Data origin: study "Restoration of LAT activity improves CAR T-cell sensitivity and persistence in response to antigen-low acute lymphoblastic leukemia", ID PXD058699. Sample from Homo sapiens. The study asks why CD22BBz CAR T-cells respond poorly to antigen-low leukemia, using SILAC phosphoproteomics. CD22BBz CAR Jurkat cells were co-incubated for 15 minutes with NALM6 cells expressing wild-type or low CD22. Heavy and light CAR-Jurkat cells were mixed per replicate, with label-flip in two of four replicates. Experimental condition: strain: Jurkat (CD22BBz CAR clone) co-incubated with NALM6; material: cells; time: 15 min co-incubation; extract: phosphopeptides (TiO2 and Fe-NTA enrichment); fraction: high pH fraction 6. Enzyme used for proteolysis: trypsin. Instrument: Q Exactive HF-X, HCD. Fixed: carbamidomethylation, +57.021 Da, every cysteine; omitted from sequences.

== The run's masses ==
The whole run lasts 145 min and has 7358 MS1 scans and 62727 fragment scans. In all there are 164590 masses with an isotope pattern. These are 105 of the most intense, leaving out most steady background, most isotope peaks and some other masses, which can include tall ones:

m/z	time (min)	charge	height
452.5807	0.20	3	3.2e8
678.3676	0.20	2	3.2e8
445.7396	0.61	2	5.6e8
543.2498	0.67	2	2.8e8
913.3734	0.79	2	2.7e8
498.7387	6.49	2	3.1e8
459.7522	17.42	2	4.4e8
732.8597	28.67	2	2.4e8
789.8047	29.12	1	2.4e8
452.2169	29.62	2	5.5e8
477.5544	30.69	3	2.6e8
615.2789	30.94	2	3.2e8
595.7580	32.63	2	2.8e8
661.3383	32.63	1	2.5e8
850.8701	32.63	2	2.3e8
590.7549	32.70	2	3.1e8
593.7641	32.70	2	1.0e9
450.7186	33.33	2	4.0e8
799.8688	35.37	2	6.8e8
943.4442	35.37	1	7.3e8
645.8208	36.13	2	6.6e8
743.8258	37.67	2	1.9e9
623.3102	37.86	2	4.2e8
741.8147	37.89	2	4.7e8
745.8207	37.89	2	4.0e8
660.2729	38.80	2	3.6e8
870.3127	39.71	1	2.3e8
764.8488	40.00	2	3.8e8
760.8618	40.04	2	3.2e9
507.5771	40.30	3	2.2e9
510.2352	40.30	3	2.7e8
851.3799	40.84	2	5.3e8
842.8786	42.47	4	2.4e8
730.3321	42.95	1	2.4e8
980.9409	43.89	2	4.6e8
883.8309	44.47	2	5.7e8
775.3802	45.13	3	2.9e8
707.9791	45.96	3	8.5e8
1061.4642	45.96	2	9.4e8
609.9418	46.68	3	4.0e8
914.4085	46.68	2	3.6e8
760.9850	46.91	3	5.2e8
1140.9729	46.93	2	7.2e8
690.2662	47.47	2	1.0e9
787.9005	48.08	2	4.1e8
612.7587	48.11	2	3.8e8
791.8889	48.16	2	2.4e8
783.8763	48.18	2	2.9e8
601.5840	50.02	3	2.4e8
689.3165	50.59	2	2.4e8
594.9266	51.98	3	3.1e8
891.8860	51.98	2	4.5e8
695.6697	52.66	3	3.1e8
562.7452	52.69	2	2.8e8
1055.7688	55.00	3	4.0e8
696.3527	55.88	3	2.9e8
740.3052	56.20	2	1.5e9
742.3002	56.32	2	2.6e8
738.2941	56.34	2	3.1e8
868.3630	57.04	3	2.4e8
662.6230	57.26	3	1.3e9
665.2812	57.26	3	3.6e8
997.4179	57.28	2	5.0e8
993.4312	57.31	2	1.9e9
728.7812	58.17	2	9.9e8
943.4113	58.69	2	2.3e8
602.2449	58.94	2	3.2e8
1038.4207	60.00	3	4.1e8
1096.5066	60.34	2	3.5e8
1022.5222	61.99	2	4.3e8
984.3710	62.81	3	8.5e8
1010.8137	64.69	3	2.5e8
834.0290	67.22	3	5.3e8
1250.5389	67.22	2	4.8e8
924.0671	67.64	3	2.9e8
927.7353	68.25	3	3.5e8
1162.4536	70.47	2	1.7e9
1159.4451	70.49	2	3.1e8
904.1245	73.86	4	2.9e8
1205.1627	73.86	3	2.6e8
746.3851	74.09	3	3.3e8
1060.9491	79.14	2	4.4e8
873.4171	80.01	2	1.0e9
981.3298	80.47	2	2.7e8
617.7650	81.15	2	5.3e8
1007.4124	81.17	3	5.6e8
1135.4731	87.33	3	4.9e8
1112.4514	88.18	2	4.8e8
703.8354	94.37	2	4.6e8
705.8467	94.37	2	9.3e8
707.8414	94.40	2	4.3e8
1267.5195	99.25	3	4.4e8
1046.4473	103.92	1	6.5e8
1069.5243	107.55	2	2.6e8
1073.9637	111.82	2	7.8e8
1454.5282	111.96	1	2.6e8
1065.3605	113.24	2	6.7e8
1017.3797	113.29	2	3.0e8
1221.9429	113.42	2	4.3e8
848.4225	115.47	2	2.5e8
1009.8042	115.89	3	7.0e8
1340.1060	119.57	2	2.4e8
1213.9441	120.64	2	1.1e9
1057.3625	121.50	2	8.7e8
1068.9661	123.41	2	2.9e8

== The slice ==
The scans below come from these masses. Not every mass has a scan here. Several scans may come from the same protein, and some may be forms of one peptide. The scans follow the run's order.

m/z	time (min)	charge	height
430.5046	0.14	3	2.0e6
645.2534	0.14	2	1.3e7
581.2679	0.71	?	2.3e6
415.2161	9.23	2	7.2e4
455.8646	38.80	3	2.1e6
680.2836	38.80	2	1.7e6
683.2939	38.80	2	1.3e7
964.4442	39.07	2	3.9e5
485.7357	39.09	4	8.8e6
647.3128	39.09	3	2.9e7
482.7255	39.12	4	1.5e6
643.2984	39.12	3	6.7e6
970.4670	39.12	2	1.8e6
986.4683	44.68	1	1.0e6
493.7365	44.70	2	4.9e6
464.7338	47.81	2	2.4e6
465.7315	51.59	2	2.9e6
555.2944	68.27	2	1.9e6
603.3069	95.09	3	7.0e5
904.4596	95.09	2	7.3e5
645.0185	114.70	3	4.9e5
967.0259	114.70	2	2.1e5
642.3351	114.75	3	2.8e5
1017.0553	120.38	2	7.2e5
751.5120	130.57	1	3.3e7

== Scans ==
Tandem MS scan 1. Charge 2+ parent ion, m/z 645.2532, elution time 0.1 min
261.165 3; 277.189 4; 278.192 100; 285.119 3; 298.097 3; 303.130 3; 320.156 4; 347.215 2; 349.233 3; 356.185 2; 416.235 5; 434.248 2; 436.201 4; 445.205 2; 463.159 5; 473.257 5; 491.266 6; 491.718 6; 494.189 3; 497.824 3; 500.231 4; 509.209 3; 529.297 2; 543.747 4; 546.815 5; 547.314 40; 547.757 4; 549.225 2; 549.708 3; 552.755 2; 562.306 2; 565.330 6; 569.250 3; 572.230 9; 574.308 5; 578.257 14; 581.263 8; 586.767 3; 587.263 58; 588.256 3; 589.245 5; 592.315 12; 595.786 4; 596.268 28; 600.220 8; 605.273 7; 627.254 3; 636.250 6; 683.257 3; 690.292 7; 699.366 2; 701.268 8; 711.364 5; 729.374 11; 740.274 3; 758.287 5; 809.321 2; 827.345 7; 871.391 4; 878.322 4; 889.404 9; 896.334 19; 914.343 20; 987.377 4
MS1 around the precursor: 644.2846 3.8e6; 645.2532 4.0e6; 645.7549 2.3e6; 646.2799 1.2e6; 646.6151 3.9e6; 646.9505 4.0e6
Top hit: SSQCHTGSS(ph)PR(+6) 90%
Protein: NF-kappa-B-repressing factor (NKRF, O15226)
Assigned peaks: 278.192 -> y2, 589.245 -> y5, 690.292 -> y6, 827.345 -> y7, 987.377 -> y8, 494.189 -> y8^2, 303.130 -> b3, 463.159 -> b4, 600.220 -> b5, 701.268 -> b6, 758.287 -> b7, 261.165 -> y2-17, 347.215 -> y3-98, 434.248 -> y4-98, 491.266 -> y5-98, 592.315 -> y6-98, 729.374 -> y7-98, 889.404 -> y8-98, 445.205 -> y8-98^2, 549.225 -> y9-18^2, 549.708 -> y9-17^2, 552.755 -> y10-98^2, 285.119 -> b3-18, 683.257 -> b6-18, 740.274 -> b7-18, 914.343 -> b9-98, 596.268 -> p-98^2, 636.250 -> p-18^2, 298.097 -> internal CH

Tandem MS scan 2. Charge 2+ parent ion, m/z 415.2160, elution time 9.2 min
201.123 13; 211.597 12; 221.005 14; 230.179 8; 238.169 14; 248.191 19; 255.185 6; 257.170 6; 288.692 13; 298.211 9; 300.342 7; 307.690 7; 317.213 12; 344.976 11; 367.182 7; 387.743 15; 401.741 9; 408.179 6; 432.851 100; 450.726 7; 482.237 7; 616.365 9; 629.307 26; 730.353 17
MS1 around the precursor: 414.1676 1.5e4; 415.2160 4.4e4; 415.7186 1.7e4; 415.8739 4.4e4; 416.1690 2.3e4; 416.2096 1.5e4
Top hit: VTFEDSK(+4) 99%
Protein: Melanoma inhibitory activity protein 2 (MIA2, Q96PC5)
Assigned peaks: 238.169 -> y2, 482.237 -> y4, 629.307 -> y5, 730.353 -> y6, 201.123 -> b2

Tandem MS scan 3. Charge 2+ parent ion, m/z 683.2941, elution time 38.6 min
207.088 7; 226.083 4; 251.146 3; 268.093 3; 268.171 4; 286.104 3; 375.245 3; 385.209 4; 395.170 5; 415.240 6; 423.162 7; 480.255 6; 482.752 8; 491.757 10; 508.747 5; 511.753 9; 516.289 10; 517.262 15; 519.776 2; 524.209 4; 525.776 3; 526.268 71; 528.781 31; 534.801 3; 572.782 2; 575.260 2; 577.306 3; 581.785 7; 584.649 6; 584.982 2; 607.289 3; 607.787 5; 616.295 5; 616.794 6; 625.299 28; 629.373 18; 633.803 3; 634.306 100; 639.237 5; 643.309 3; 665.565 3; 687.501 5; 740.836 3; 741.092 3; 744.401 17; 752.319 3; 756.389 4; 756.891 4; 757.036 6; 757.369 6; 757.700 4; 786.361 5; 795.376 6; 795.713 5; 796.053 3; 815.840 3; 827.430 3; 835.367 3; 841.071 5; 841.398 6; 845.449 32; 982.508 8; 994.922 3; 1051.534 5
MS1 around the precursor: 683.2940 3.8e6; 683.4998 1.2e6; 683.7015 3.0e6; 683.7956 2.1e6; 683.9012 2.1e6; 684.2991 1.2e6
Top hit: SES(ph)HTDLTFSR(+6) 99%
Protein: NF-kappa-B-repressing factor (NKRF, O15226)
Assigned peaks: 268.171 -> y2, 415.240 -> y3, 516.289 -> y4, 629.373 -> y5, 744.401 -> y6, 845.449 -> y7, 982.508 -> y8, 491.757 -> y8^2, 575.260 -> y9^2, 251.146 -> y2-17, 827.430 -> y7-18, 482.752 -> y8-18^2, 1051.534 -> y9-98, 526.268 -> y9-98^2, 286.104 -> b3-98, 423.162 -> b4-98, 524.209 -> b5-98, 639.237 -> b6-98, 752.319 -> b7-98, 634.306 -> p-98^2

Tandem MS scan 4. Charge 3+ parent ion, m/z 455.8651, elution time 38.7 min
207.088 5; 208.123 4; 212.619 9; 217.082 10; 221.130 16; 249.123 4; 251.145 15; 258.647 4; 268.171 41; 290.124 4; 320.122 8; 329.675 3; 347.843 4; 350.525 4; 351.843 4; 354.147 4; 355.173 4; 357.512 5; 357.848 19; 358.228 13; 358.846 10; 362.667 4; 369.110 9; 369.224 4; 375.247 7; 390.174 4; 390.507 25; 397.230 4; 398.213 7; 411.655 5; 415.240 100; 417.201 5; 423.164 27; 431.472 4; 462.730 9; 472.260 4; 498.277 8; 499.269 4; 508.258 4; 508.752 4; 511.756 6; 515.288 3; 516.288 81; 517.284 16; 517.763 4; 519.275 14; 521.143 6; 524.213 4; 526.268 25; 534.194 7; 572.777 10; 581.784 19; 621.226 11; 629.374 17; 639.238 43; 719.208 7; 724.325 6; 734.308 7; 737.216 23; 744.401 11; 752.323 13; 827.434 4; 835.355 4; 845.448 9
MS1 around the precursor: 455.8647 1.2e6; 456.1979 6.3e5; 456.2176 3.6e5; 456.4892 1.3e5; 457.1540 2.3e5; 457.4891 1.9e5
Same neutral mass as scan 3, in a different charge state and at about the same time. Shared peaks include that scan's y2, y3, y4, y5, y6 and y7.
Top hit: SES(ph)HTDLTFSR(+6) 98%
Protein: NF-kappa-B-repressing factor (NKRF, O15226)
Assigned peaks: 268.171 -> y2, 415.240 -> y3, 208.123 -> y3^2, 516.288 -> y4, 258.647 -> y4^2, 629.374 -> y5, 744.401 -> y6, 845.448 -> y7, 217.082 -> b2, 521.143 -> b4, 737.216 -> b6, 369.110 -> b6^2, 251.145 -> y2-17, 397.230 -> y3-18, 398.213 -> y3-17, 498.277 -> y4-18, 827.434 -> y7-18, 526.268 -> y9-98^2, 423.164 -> b4-98, 524.213 -> b5-98, 639.238 -> b6-98, 719.208 -> b6-18, 320.122 -> b6-98^2, 752.323 -> b7-98, 221.130 -> internal TF-28, 249.123 -> internal TF

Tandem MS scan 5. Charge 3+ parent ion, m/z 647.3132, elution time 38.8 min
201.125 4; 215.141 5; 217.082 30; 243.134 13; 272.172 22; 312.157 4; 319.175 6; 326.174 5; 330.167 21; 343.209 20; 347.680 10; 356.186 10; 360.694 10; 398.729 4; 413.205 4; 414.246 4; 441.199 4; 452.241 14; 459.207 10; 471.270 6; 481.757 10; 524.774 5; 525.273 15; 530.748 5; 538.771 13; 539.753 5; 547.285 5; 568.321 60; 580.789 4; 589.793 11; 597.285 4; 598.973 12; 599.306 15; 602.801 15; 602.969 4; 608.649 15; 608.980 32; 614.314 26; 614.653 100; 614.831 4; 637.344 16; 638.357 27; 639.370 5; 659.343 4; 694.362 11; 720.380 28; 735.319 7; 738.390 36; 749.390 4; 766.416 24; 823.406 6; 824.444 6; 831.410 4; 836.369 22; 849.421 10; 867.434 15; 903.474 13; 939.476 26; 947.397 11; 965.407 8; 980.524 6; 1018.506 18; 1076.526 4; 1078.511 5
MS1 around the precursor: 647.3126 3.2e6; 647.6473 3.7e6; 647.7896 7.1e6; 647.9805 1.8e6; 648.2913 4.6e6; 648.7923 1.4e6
Top hit: GS(ph)R(+6)GPGNPLDHQITNER(+6) 99%
Protein: Melanoma inhibitory activity protein 2 (MIA2, Q96PC5)
Assigned peaks: 525.273 -> y4, 638.357 -> y5, 766.416 -> y6, 903.474 -> y7, 452.241 -> y7^2, 1018.506 -> y8, 749.390 -> y6-17, 614.314 -> b7-98, 356.186 -> b8-98^2, 824.444 -> b9-98, 939.476 -> b10-98, 1076.526 -> b11-98, 538.771 -> b11-98^2, 602.801 -> b12-98^2, 659.343 -> b13-98^2, 831.410 -> b16-98^2, 614.653 -> p-98^3, 326.174 -> internal PLD

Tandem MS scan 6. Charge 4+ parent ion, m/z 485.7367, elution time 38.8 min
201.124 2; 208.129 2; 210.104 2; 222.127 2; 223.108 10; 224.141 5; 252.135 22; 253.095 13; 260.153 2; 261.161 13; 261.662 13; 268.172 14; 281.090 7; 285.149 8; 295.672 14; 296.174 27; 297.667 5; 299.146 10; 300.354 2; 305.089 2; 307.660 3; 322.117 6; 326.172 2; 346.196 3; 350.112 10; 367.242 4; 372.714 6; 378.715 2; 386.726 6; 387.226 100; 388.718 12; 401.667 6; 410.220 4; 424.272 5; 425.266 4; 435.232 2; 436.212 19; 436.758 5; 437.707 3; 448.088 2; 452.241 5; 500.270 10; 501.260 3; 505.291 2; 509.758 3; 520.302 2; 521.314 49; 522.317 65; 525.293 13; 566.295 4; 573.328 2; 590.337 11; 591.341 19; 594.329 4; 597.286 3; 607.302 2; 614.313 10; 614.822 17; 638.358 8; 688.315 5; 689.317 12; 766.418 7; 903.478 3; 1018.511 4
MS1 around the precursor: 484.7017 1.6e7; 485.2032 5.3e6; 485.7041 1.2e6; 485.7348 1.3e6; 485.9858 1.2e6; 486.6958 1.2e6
The same neutral mass as scan 5, at another charge and at about the same time. Shared peaks include that scan's y5, y6, y7, y7^2 and y8.
Top hit: GS(ph)R(+6)GPGNPLDHQITNER(+6) 90%
Protein: Melanoma inhibitory activity protein 2 (MIA2, Q96PC5)
Assigned peaks: 638.358 -> y5, 766.418 -> y6, 903.478 -> y7, 452.241 -> y7^2, 1018.511 -> y8, 509.758 -> y8^2, 566.295 -> y9^2, 614.822 -> y10^2, 410.220 -> y10^3, 346.196 -> b4-98, 222.127 -> b5-98^2, 500.270 -> b6-98, 614.313 -> b7-98, 307.660 -> b7-98^2

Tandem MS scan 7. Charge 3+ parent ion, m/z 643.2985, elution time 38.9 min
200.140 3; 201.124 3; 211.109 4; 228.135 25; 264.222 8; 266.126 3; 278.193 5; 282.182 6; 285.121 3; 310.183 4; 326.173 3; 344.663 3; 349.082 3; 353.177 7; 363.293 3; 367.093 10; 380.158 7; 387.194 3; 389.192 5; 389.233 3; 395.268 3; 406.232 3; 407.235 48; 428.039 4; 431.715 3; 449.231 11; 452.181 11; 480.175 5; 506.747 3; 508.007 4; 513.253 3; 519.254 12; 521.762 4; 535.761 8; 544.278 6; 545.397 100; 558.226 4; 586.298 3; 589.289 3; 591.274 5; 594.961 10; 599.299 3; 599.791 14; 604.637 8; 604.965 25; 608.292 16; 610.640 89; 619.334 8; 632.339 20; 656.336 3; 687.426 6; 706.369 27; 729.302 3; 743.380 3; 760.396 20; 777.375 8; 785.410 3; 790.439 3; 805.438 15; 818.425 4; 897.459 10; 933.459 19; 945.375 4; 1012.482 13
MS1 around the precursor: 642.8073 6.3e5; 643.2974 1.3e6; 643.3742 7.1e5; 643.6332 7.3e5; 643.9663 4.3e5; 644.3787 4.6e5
Top hit: GS(ph)RGPGNPLDHQITNER 90%
Protein: Melanoma inhibitory activity protein 2 (MIA2, Q96PC5)
Assigned peaks: 519.254 -> y4, 632.339 -> y5, 760.396 -> y6, 897.459 -> y7, 449.231 -> y7^2, 1012.482 -> y8, 506.747 -> y8^2, 743.380 -> y6-17, 608.292 -> b7-98, 353.177 -> b8-98^2, 818.425 -> b9-98, 933.459 -> b10-98, 535.761 -> b11-98^2, 599.791 -> b12-98^2, 656.336 -> b13-98^2, 610.640 -> p-98^3, 326.173 -> internal PLD

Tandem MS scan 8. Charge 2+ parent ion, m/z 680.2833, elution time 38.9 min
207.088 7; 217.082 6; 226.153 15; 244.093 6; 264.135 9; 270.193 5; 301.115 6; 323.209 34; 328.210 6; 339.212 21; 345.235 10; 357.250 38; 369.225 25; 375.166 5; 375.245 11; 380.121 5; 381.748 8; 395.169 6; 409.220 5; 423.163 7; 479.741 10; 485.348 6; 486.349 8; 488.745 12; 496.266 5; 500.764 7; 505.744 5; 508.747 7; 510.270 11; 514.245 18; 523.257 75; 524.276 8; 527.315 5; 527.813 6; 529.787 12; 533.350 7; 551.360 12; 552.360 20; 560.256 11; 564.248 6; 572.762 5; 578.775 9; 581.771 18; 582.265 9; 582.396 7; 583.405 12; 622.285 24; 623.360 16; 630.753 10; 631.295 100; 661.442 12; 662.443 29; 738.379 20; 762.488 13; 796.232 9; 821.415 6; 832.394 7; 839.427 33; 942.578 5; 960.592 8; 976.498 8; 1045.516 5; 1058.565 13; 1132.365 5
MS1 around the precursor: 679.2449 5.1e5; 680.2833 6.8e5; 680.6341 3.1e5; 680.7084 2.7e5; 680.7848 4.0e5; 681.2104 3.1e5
Against scan 4, the neutral mass is about 6.02 Da lighter. The peaks in common include that scan's b2. Moved by the same mass: scan 4's y3 to 409.220, y4 to 510.270, y5 to 623.360, y6 to 738.379, y7 to 839.427.
Top hit: SES(ph)HTDLTFSR 98%
Protein: NF-kappa-B-repressing factor (NKRF, O15226)
Assigned peaks: 409.220 -> y3, 510.270 -> y4, 623.360 -> y5, 738.379 -> y6, 839.427 -> y7, 976.498 -> y8, 488.745 -> y8^2, 217.082 -> b2, 821.415 -> y7-18, 479.741 -> y8-18^2, 1045.516 -> y9-98, 523.257 -> y9-98^2, 423.163 -> b4-98, 631.295 -> p-98^2

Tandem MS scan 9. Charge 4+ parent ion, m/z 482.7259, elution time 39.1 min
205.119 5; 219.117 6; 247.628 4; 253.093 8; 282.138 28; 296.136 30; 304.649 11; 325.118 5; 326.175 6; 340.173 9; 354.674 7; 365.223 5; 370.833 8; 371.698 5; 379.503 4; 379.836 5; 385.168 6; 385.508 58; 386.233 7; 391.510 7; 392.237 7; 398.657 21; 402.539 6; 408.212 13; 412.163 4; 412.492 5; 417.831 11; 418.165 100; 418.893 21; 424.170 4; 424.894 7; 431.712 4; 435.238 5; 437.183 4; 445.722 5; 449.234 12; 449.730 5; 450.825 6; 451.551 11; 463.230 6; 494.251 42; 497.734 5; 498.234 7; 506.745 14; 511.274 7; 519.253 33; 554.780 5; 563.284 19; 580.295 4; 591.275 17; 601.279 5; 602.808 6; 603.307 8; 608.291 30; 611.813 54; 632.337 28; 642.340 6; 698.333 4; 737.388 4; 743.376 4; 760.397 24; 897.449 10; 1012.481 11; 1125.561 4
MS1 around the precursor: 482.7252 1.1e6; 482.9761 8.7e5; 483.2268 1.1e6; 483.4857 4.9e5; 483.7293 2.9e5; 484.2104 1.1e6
Same neutral mass as scan 7, in a different charge state and at about the same time. Shared peaks include scan 7's y4, y5, y6, y7, y7^2, y8 and y8^2.
Top hit: GS(ph)RGPGNPLDHQITNER 99%
Protein: Melanoma inhibitory activity protein 2 (MIA2, Q96PC5)
Assigned peaks: 519.253 -> y4, 632.337 -> y5, 760.397 -> y6, 897.449 -> y7, 449.234 -> y7^2, 1012.481 -> y8, 506.745 -> y8^2, 1125.561 -> y9, 563.284 -> y9^2, 611.813 -> y10^2, 408.212 -> y10^3, 743.376 -> y6-17, 371.698 -> y6-18^2, 498.234 -> y8-17^2, 602.808 -> y10-18^2, 340.173 -> b4-98, 219.117 -> b5-98^2, 494.251 -> b6-98, 247.628 -> b6-98^2, 608.291 -> b7-98, 304.649 -> b7-98^2, 253.093 -> internal DH, 463.230 -> internal PLDH, 603.307 -> y10-18^2 iso1

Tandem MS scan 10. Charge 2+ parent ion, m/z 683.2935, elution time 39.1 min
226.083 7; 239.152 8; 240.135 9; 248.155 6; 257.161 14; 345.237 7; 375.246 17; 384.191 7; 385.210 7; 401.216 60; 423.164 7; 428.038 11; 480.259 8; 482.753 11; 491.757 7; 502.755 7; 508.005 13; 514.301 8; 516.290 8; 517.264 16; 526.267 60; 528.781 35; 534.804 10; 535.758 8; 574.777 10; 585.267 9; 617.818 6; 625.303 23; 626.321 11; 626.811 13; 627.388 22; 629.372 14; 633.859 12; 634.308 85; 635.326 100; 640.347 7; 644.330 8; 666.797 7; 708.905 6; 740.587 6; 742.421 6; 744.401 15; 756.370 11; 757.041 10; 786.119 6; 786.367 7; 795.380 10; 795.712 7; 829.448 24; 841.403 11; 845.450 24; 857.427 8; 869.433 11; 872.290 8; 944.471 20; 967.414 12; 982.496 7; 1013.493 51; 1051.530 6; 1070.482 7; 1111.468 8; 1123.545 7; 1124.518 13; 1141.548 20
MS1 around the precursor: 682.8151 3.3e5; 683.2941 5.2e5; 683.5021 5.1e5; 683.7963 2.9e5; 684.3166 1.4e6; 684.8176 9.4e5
Same neutral mass as scan 4, at another charge and at about the same time. Shared peaks include scan 4's y4, y5, y6 and y7.
Top hit: SES(ph)HTDLTFSR(+6) 95% or S(ph)ESHTDLTFSR(+6) 5%
The site of the modification is ambiguous.
Protein: NF-kappa-B-repressing factor (NKRF, O15226)
Assigned peaks for the first candidate: 516.290 -> y4, 629.372 -> y5, 744.401 -> y6, 845.450 -> y7, 491.757 -> y8^2, 482.753 -> y8-18^2, 1051.530 -> y9-98, 526.267 -> y9-98^2, 423.164 -> b4-98, 634.308 -> p-98^2

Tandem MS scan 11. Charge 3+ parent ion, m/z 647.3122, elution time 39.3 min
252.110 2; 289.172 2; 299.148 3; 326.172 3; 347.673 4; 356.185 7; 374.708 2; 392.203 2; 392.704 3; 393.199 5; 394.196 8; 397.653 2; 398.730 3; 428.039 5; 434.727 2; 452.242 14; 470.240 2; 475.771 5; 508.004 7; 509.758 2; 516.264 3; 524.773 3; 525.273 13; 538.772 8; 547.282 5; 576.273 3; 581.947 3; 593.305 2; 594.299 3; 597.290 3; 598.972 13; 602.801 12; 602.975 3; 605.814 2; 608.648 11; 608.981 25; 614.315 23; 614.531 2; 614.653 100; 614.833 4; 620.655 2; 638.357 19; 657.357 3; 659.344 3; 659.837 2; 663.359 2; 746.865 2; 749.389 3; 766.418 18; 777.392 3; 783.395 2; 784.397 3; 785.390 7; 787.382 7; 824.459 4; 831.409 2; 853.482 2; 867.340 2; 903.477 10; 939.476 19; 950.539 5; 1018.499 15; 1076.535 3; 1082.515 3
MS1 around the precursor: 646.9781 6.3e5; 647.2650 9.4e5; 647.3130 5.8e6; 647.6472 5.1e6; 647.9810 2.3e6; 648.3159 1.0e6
The same neutral mass as scan 6, at another charge and at about the same time. Shared peaks include scan 6's y5, y6, y7, y7^2, y8 and y8^2.
Top hit: GS(ph)R(+6)GPGNPLDHQITNER(+6) 99%
Protein: Melanoma inhibitory activity protein 2 (MIA2, Q96PC5)
Assigned peaks: 525.273 -> y4, 638.357 -> y5, 766.418 -> y6, 903.477 -> y7, 452.242 -> y7^2, 1018.499 -> y8, 509.758 -> y8^2, 777.392 -> y14^2, 749.389 -> y6-17, 374.708 -> y6-18^2, 605.814 -> y10-18^2, 289.172 -> b3-98, 614.315 -> b7-98, 356.185 -> b8-98^2, 939.476 -> b10-98, 470.240 -> b10-98^2, 1076.535 -> b11-98, 538.772 -> b11-98^2, 602.801 -> b12-98^2, 659.344 -> b13-98^2, 831.409 -> b16-98^2, 614.653 -> p-98^3, 326.172 -> internal PLD

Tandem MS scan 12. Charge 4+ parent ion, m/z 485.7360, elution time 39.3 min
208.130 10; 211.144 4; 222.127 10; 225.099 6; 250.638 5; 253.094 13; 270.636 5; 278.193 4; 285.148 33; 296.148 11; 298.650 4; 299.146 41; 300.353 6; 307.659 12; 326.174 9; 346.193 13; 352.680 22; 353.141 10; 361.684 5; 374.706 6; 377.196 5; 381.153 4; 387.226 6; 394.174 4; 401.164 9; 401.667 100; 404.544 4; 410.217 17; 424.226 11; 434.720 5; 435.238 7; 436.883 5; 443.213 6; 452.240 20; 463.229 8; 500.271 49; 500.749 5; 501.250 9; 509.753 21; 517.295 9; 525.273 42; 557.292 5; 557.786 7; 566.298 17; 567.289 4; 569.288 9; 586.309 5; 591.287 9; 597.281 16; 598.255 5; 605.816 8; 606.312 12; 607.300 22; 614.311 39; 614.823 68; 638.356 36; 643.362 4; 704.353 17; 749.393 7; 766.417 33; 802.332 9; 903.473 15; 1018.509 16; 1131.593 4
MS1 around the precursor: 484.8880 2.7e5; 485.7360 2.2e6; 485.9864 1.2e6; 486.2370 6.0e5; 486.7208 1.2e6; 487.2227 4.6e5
Same neutral mass as scan 11, at another charge and at about the same time. The peaks in common include that scan's y4, y5, y6, y7, y7^2, y8 and y8^2.
Top hit: GS(ph)R(+6)GPGNPLDHQITNER(+6) 99%
Protein: Melanoma inhibitory activity protein 2 (MIA2, Q96PC5)
Assigned peaks: 424.226 -> y3, 525.273 -> y4, 638.356 -> y5, 766.417 -> y6, 903.473 -> y7, 452.240 -> y7^2, 1018.509 -> y8, 509.753 -> y8^2, 1131.593 -> y9, 566.298 -> y9^2, 614.823 -> y10^2, 410.217 -> y10^3, 749.393 -> y6-17, 374.706 -> y6-18^2, 500.749 -> y8-18^2, 501.250 -> y8-17^2, 557.292 -> y9-18^2, 557.786 -> y9-17^2, 605.816 -> y10-18^2, 606.312 -> y10-17^2, 346.193 -> b4-98, 222.127 -> b5-98^2, 500.271 -> b6-98, 250.638 -> b6-98^2, 614.311 -> b7-98, 307.659 -> b7-98^2, 211.144 -> internal PL, 225.099 -> internal DH-28, 253.094 -> internal DH, 326.174 -> internal PLD, 381.153 -> internal DHQ, 463.229 -> internal PLDH, 591.287 -> internal PLDHQ

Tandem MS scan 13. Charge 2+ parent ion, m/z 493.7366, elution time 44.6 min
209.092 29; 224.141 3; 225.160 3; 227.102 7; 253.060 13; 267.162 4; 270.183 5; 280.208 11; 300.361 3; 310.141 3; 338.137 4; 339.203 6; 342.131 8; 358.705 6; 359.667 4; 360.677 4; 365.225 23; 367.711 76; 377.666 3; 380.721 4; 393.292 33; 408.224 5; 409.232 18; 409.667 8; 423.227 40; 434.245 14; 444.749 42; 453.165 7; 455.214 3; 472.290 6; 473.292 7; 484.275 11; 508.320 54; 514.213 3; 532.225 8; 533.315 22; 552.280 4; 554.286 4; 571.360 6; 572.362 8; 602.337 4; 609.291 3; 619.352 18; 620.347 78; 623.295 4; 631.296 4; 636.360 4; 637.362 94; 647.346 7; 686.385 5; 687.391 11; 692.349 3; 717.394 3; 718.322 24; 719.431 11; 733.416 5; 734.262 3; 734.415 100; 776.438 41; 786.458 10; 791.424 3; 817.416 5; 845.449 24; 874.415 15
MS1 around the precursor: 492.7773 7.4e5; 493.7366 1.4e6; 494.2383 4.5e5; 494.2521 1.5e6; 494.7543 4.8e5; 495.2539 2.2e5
Top hit: AT(ph)PEDLVR(+6) 99%
Protein: Spindle and centriole-associated protein 1 (SPICE1, Q8N0Z3)
Assigned peaks: 280.208 -> y2, 393.292 -> y3, 508.320 -> y4, 637.362 -> y5, 734.415 -> y6, 367.711 -> y6^2, 253.060 -> b2, 619.352 -> y5-18, 717.394 -> y6-17, 358.705 -> y6-18^2, 409.232 -> y7-98^2, 609.291 -> b6-98, 444.749 -> p-98^2, 209.092 -> internal PE-18, 227.102 -> internal PE, 342.131 -> internal PED, 455.214 -> internal PEDL, 554.286 -> internal PEDLV

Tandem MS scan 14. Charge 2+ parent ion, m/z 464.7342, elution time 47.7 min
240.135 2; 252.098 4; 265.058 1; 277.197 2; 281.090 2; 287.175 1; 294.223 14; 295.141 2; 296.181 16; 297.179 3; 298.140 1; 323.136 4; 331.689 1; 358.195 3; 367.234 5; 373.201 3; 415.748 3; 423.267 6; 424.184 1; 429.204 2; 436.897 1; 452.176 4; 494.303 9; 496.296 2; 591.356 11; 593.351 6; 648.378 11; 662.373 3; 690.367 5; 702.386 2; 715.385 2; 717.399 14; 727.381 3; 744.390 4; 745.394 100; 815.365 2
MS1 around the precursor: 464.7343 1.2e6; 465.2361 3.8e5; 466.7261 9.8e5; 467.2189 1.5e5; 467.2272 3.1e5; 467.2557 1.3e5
Top hit: LS(ph)GPAELR(+6) 99%
Protein: Melanoma inhibitory activity protein 2 (MIA2, Q96PC5) (or a close relative)
Assigned peaks: 294.223 -> y2, 423.267 -> y3, 494.303 -> y4, 591.356 -> y5, 296.181 -> y5^2, 648.378 -> y6, 281.090 -> b2, 277.197 -> y2-17, 287.175 -> y5-18^2, 717.399 -> y7-98, 240.135 -> b3-98, 415.748 -> p-98^2, 298.140 -> internal PAE

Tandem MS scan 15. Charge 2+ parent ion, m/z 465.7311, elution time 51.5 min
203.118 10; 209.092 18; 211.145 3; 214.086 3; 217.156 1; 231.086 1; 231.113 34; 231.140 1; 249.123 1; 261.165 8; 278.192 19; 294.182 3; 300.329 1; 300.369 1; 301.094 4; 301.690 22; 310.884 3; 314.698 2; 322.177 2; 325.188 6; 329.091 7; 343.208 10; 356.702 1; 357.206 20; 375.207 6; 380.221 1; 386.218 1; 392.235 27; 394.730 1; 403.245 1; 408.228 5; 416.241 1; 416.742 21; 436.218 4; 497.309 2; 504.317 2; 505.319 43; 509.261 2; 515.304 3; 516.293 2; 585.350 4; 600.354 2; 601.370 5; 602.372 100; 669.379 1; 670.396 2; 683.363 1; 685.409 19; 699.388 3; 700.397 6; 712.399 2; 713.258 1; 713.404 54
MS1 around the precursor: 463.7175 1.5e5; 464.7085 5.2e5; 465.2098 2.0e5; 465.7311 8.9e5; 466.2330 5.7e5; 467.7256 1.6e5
Top hit: FT(ph)PLNPR(+6) 99%
Protein: Spindle and centriole-associated protein 1 (SPICE1, Q8N0Z3)
Assigned peaks: 278.192 -> y2, 392.235 -> y3, 505.319 -> y4, 602.372 -> y5, 301.690 -> y5^2, 329.091 -> b2, 261.165 -> y2-17, 375.207 -> y3-17, 585.350 -> y5-17, 685.409 -> y6-98, 343.208 -> y6-98^2, 231.113 -> b2-98, 301.094 -> a2, 416.742 -> p-98^2, 211.145 -> internal PL, 325.188 -> internal PLN

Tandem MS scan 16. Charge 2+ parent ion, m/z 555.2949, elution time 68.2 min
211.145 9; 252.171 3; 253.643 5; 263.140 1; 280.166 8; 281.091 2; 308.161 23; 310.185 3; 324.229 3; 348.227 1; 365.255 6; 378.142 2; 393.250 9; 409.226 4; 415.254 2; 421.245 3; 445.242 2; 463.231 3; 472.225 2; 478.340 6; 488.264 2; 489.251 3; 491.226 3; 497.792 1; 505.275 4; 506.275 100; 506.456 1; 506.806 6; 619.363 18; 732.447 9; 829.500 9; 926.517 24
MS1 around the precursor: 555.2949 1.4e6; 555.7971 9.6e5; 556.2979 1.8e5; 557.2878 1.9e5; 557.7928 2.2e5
Top hit: LS(ph)PLLPGGGGR(+6) 99%
Protein: Melanoma inhibitory activity protein 2 (MIA2, Q96PC5)
Assigned peaks: 409.226 -> y5, 506.275 -> y6, 253.643 -> y6^2, 619.363 -> y7, 310.185 -> y7^2, 732.447 -> y8, 829.500 -> y9, 415.254 -> y9^2, 281.091 -> b2, 378.142 -> b3, 491.226 -> b4, 489.251 -> y6-17, 280.166 -> b3-98, 393.250 -> b4-98, 463.231 -> a4, 211.145 -> internal PL, 324.229 -> internal PLL

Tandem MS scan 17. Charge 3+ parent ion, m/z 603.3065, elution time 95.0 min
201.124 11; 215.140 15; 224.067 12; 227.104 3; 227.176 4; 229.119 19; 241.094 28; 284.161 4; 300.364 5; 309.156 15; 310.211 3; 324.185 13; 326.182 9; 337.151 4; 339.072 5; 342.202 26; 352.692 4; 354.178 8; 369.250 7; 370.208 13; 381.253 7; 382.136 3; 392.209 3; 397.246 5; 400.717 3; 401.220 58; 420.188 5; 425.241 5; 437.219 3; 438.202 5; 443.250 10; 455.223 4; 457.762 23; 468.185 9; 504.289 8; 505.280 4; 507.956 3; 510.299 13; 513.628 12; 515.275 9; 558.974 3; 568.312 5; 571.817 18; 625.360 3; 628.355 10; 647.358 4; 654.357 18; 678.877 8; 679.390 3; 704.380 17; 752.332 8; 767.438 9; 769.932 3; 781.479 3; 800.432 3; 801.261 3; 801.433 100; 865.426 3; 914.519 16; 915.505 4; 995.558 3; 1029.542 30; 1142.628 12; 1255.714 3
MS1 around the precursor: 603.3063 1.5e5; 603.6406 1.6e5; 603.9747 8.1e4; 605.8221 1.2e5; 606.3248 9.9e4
Top hit: GNS(ph)LTLIDLPGHESLR(+6) 99%
Protein: Signal recognition particle receptor subunit beta (SRPRB, Q9Y5M8)
Assigned peaks: 381.253 -> y3, 510.299 -> y4, 647.358 -> y5, 324.185 -> y5^2, 704.380 -> y6, 352.692 -> y6^2, 801.433 -> y7, 401.220 -> y7^2, 914.519 -> y8, 457.762 -> y8^2, 1029.542 -> y9, 515.275 -> y9^2, 1142.628 -> y10, 571.817 -> y10^2, 1255.714 -> y11, 628.355 -> y11^2, 678.877 -> y12^2, 339.072 -> b3, 769.932 -> y14-98^2, 241.094 -> b3-98, 354.178 -> b4-98, 455.223 -> b5-98, 568.312 -> b6-98, 201.124 -> internal SL, 215.140 -> internal LT, 227.176 -> internal LI, 229.119 -> internal ID, 342.202 -> internal LID, 382.136 -> internal S(ph)LT, 443.250 -> internal TLID

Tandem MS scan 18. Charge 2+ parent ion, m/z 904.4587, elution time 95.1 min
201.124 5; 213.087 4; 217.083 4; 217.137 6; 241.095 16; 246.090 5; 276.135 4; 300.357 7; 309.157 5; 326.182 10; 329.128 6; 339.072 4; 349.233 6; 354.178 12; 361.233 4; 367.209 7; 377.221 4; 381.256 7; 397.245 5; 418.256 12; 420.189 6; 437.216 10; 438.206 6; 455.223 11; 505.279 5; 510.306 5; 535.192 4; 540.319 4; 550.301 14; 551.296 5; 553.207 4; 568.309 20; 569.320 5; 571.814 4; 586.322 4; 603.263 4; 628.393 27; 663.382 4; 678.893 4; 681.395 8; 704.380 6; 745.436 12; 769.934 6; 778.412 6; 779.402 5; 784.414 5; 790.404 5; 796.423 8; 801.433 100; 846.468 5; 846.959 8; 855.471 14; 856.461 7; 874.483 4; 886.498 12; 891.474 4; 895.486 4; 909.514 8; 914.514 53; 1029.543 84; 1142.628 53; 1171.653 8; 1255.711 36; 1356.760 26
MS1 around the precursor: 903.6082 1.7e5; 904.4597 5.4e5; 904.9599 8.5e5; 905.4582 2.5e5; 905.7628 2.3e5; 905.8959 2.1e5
The same neutral mass as scan 17, at another charge and at about the same time. Recurring here: that scan's y3, y6, y7, y8, y9, y10, y10^2 and y11.
Top hit: GNS(ph)LTLIDLPGHESLR(+6) 99%
Protein: Signal recognition particle receptor subunit beta (SRPRB, Q9Y5M8)
Assigned peaks: 381.256 -> y3, 704.380 -> y6, 801.433 -> y7, 914.514 -> y8, 1029.543 -> y9, 1142.628 -> y10, 571.814 -> y10^2, 1255.711 -> y11, 1356.760 -> y12, 339.072 -> b3, 553.207 -> b5, 769.934 -> y14-98^2, 241.095 -> b3-98, 354.178 -> b4-98, 455.223 -> b5-98, 535.192 -> b5-18, 568.309 -> b6-98, 681.395 -> b7-98, 796.423 -> b8-98, 909.514 -> b9-98, 855.471 -> p-98^2, 201.124 -> internal SL, 217.083 -> internal ES

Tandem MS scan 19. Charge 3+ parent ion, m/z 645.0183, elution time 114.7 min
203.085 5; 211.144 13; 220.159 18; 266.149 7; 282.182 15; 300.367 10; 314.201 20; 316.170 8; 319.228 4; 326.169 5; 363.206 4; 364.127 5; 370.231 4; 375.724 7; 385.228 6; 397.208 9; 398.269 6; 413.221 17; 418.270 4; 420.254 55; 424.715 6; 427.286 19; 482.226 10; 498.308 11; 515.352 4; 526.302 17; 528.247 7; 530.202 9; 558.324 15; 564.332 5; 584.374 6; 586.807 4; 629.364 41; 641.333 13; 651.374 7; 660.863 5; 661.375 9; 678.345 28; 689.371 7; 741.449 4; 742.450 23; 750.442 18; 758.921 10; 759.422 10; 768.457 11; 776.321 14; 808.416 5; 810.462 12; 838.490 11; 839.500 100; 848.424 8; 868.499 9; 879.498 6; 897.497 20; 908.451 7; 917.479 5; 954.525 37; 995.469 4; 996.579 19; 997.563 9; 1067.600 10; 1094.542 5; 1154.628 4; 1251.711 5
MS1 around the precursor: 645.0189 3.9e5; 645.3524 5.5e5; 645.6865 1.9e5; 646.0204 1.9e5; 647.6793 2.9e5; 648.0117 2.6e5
Top hit: VSK(+4)PVS(ph)PSLDPLAMLYK(+4) 98%
Protein: Teashirt homolog 1 (TSHZ1, Q6ZSZ6)
Assigned peaks: 314.201 -> y2, 427.286 -> y3, 558.324 -> y4, 629.364 -> y5, 742.450 -> y6, 839.500 -> y7, 420.254 -> y7^2, 954.525 -> y8, 1067.600 -> y9, 917.479 -> y16^2, 319.228 -> b3, 515.352 -> b5, 1094.542 -> b10, 660.863 -> y12-98^2, 758.921 -> y14-98^2, 868.499 -> y16-98^2, 398.269 -> b4-18, 584.374 -> b6-98, 768.457 -> b8-98, 848.424 -> b8-18, 424.715 -> b8-18^2, 203.085 -> internal AM, 211.144 -> internal PL, 220.159 -> internal SK(+4), 282.182 -> internal PLA, 316.170 -> internal LAM, 326.169 -> internal LDP, 364.127 -> internal PVS(ph), 397.208 -> internal DPLA, 413.221 -> internal PLAM, 526.302 -> internal PLAML, 689.371 -> internal PLAMLY, 759.422 -> y14-98^2 iso1

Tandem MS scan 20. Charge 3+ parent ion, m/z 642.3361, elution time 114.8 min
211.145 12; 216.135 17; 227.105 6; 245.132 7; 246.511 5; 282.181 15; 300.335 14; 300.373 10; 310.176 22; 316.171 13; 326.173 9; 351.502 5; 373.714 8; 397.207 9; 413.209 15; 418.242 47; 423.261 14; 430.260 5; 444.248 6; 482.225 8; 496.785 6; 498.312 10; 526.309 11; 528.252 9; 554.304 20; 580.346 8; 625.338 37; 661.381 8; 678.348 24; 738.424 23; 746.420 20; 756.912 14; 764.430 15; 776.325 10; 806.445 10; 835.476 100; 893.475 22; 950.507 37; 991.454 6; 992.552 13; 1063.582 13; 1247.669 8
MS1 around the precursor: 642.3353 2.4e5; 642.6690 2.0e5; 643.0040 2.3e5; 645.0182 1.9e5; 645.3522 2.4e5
Top hit: VSKPVS(ph)PSLDPLAMLYK 95%
Protein: Teashirt homolog 1 (TSHZ1, Q6ZSZ6)
Assigned peaks: 310.176 -> y2, 423.261 -> y3, 554.304 -> y4, 625.338 -> y5, 738.424 -> y6, 835.476 -> y7, 418.242 -> y7^2, 950.507 -> y8, 1063.582 -> y9, 1247.669 -> y11, 756.912 -> y14-98^2, 580.346 -> b6-98, 764.430 -> b8-98, 992.552 -> b10-98, 211.145 -> internal PL, 216.135 -> internal SK, 245.132 -> internal ML, 282.181 -> internal PLA, 316.171 -> internal LAM, 326.173 -> internal LDP, 397.207 -> internal DPLA, 526.309 -> internal PLAML

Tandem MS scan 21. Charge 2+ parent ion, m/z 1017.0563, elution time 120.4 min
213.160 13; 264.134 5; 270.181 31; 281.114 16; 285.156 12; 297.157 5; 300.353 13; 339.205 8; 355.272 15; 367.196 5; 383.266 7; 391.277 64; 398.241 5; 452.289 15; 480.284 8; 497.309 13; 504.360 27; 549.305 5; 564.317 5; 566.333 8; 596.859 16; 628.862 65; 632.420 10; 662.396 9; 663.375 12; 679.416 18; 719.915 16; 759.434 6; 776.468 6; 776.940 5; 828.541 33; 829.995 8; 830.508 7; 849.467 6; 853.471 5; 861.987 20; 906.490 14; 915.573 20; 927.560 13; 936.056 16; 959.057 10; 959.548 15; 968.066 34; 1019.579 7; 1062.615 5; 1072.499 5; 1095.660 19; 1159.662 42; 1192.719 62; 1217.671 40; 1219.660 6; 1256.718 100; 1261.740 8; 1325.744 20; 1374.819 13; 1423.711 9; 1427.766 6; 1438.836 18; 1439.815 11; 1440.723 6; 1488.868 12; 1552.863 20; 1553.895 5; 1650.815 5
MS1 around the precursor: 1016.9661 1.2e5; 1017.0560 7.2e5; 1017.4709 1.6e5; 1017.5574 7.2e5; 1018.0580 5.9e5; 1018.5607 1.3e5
Top hit: LVGLNLS(ph)PPM(ox)SPVQLPLR(+6) 99%
Protein: Spindle and centriole-associated protein 1 (SPICE1, Q8N0Z3)
Assigned peaks: 391.277 -> y3, 504.360 -> y4, 632.420 -> y5, 828.541 -> y7, 915.573 -> y8, 1062.615 -> y9, 1159.662 -> y10, 1256.718 -> y11, 628.862 -> y11^2, 1423.711 -> y12, 213.160 -> b2, 270.181 -> b3, 383.266 -> b4, 497.309 -> b5, 1095.660 -> y10-64, 1192.719 -> y11-64, 596.859 -> y11-64^2, 1325.744 -> y12-98, 663.375 -> y12-98^2, 719.915 -> y13-98^2, 1552.863 -> y14-98, 776.940 -> y14-98^2, 861.987 -> y16-98^2, 480.284 -> b5-17, 679.416 -> b7-98, 776.468 -> b8-98, 355.272 -> a4, 968.066 -> p-98^2, 285.156 -> internal GLN, 339.205 -> internal QLP, 398.241 -> internal GLNL, 452.289 -> internal QLPL

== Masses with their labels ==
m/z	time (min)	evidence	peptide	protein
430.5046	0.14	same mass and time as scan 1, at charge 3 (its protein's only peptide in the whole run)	SSQCHTGSS(ph)PR(+6)	NKRF (rests on one peptide)
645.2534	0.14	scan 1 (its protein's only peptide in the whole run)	SSQCHTGSS(ph)PR(+6)	NKRF (rests on one peptide)
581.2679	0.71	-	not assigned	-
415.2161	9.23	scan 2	VTFEDSK(+4)	MIA2
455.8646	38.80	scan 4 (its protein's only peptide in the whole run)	SES(ph)HTDLTFSR(+6)	NKRF (rests on one peptide)
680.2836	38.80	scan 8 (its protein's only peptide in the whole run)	SES(ph)HTDLTFSR	NKRF (rests on one peptide)
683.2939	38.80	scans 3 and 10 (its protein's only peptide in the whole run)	SES(ph)HTDLTFSR(+6)	NKRF (rests on one peptide)
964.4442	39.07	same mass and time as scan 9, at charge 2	GS(ph)RGPGNPLDHQITNER	MIA2
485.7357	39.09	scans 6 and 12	GS(ph)R(+6)GPGNPLDHQITNER(+6)	MIA2
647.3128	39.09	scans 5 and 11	GS(ph)R(+6)GPGNPLDHQITNER(+6)	MIA2
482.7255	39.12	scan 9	GS(ph)RGPGNPLDHQITNER	MIA2
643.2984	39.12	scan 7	GS(ph)RGPGNPLDHQITNER	MIA2
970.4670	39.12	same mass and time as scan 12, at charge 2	GS(ph)R(+6)GPGNPLDHQITNER(+6)	MIA2
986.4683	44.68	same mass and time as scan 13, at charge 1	AT(ph)PEDLVR(+6)	SPICE1
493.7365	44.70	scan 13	AT(ph)PEDLVR(+6)	SPICE1
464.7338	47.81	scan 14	LS(ph)GPAELR(+6)	MIA2 (or a close relative)
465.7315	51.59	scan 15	FT(ph)PLNPR(+6)	SPICE1
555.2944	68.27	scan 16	LS(ph)PLLPGGGGR(+6)	MIA2
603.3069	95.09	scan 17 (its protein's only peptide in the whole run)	GNS(ph)LTLIDLPGHESLR(+6)	SRPRB (rests on one peptide)
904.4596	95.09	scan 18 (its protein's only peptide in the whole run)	GNS(ph)LTLIDLPGHESLR(+6)	SRPRB (rests on one peptide)
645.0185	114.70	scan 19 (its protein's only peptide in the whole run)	VSK(+4)PVS(ph)PSLDPLAMLYK(+4)	TSHZ1 (rests on one peptide)
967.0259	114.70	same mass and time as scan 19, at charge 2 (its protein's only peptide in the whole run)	VSK(+4)PVS(ph)PSLDPLAMLYK(+4)	TSHZ1 (rests on one peptide)
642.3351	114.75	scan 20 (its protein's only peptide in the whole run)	VSKPVS(ph)PSLDPLAMLYK	TSHZ1 (rests on one peptide)
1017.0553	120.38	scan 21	LVGLNLS(ph)PPM(ox)SPVQLPLR(+6)	SPICE1
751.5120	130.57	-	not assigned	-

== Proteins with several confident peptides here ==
- Scans 1, 3, 4, 8 and 10: 2 peptides of NF-kappa-B-repressing factor (NKRF, O15226). These scans cover residues 421-431 and 616-626 of its 690 residues.
- Scans 2, 5, 6, 7, 9, 11, 12, 14 and 16: 4 peptides of Melanoma inhibitory activity protein 2 (MIA2, Q96PC5). These scans cover residues 852-858, 1155-1182 and 1242-1249 of its 1412 residues. 1 of the peptides could also come from a close relative.
- Scans 13, 15 and 21: 3 peptides of Spindle and centriole-associated protein 1 (SPICE1, Q8N0Z3). These scans cover residues 44-51, 754-771 and 830-836 of its 855 residues.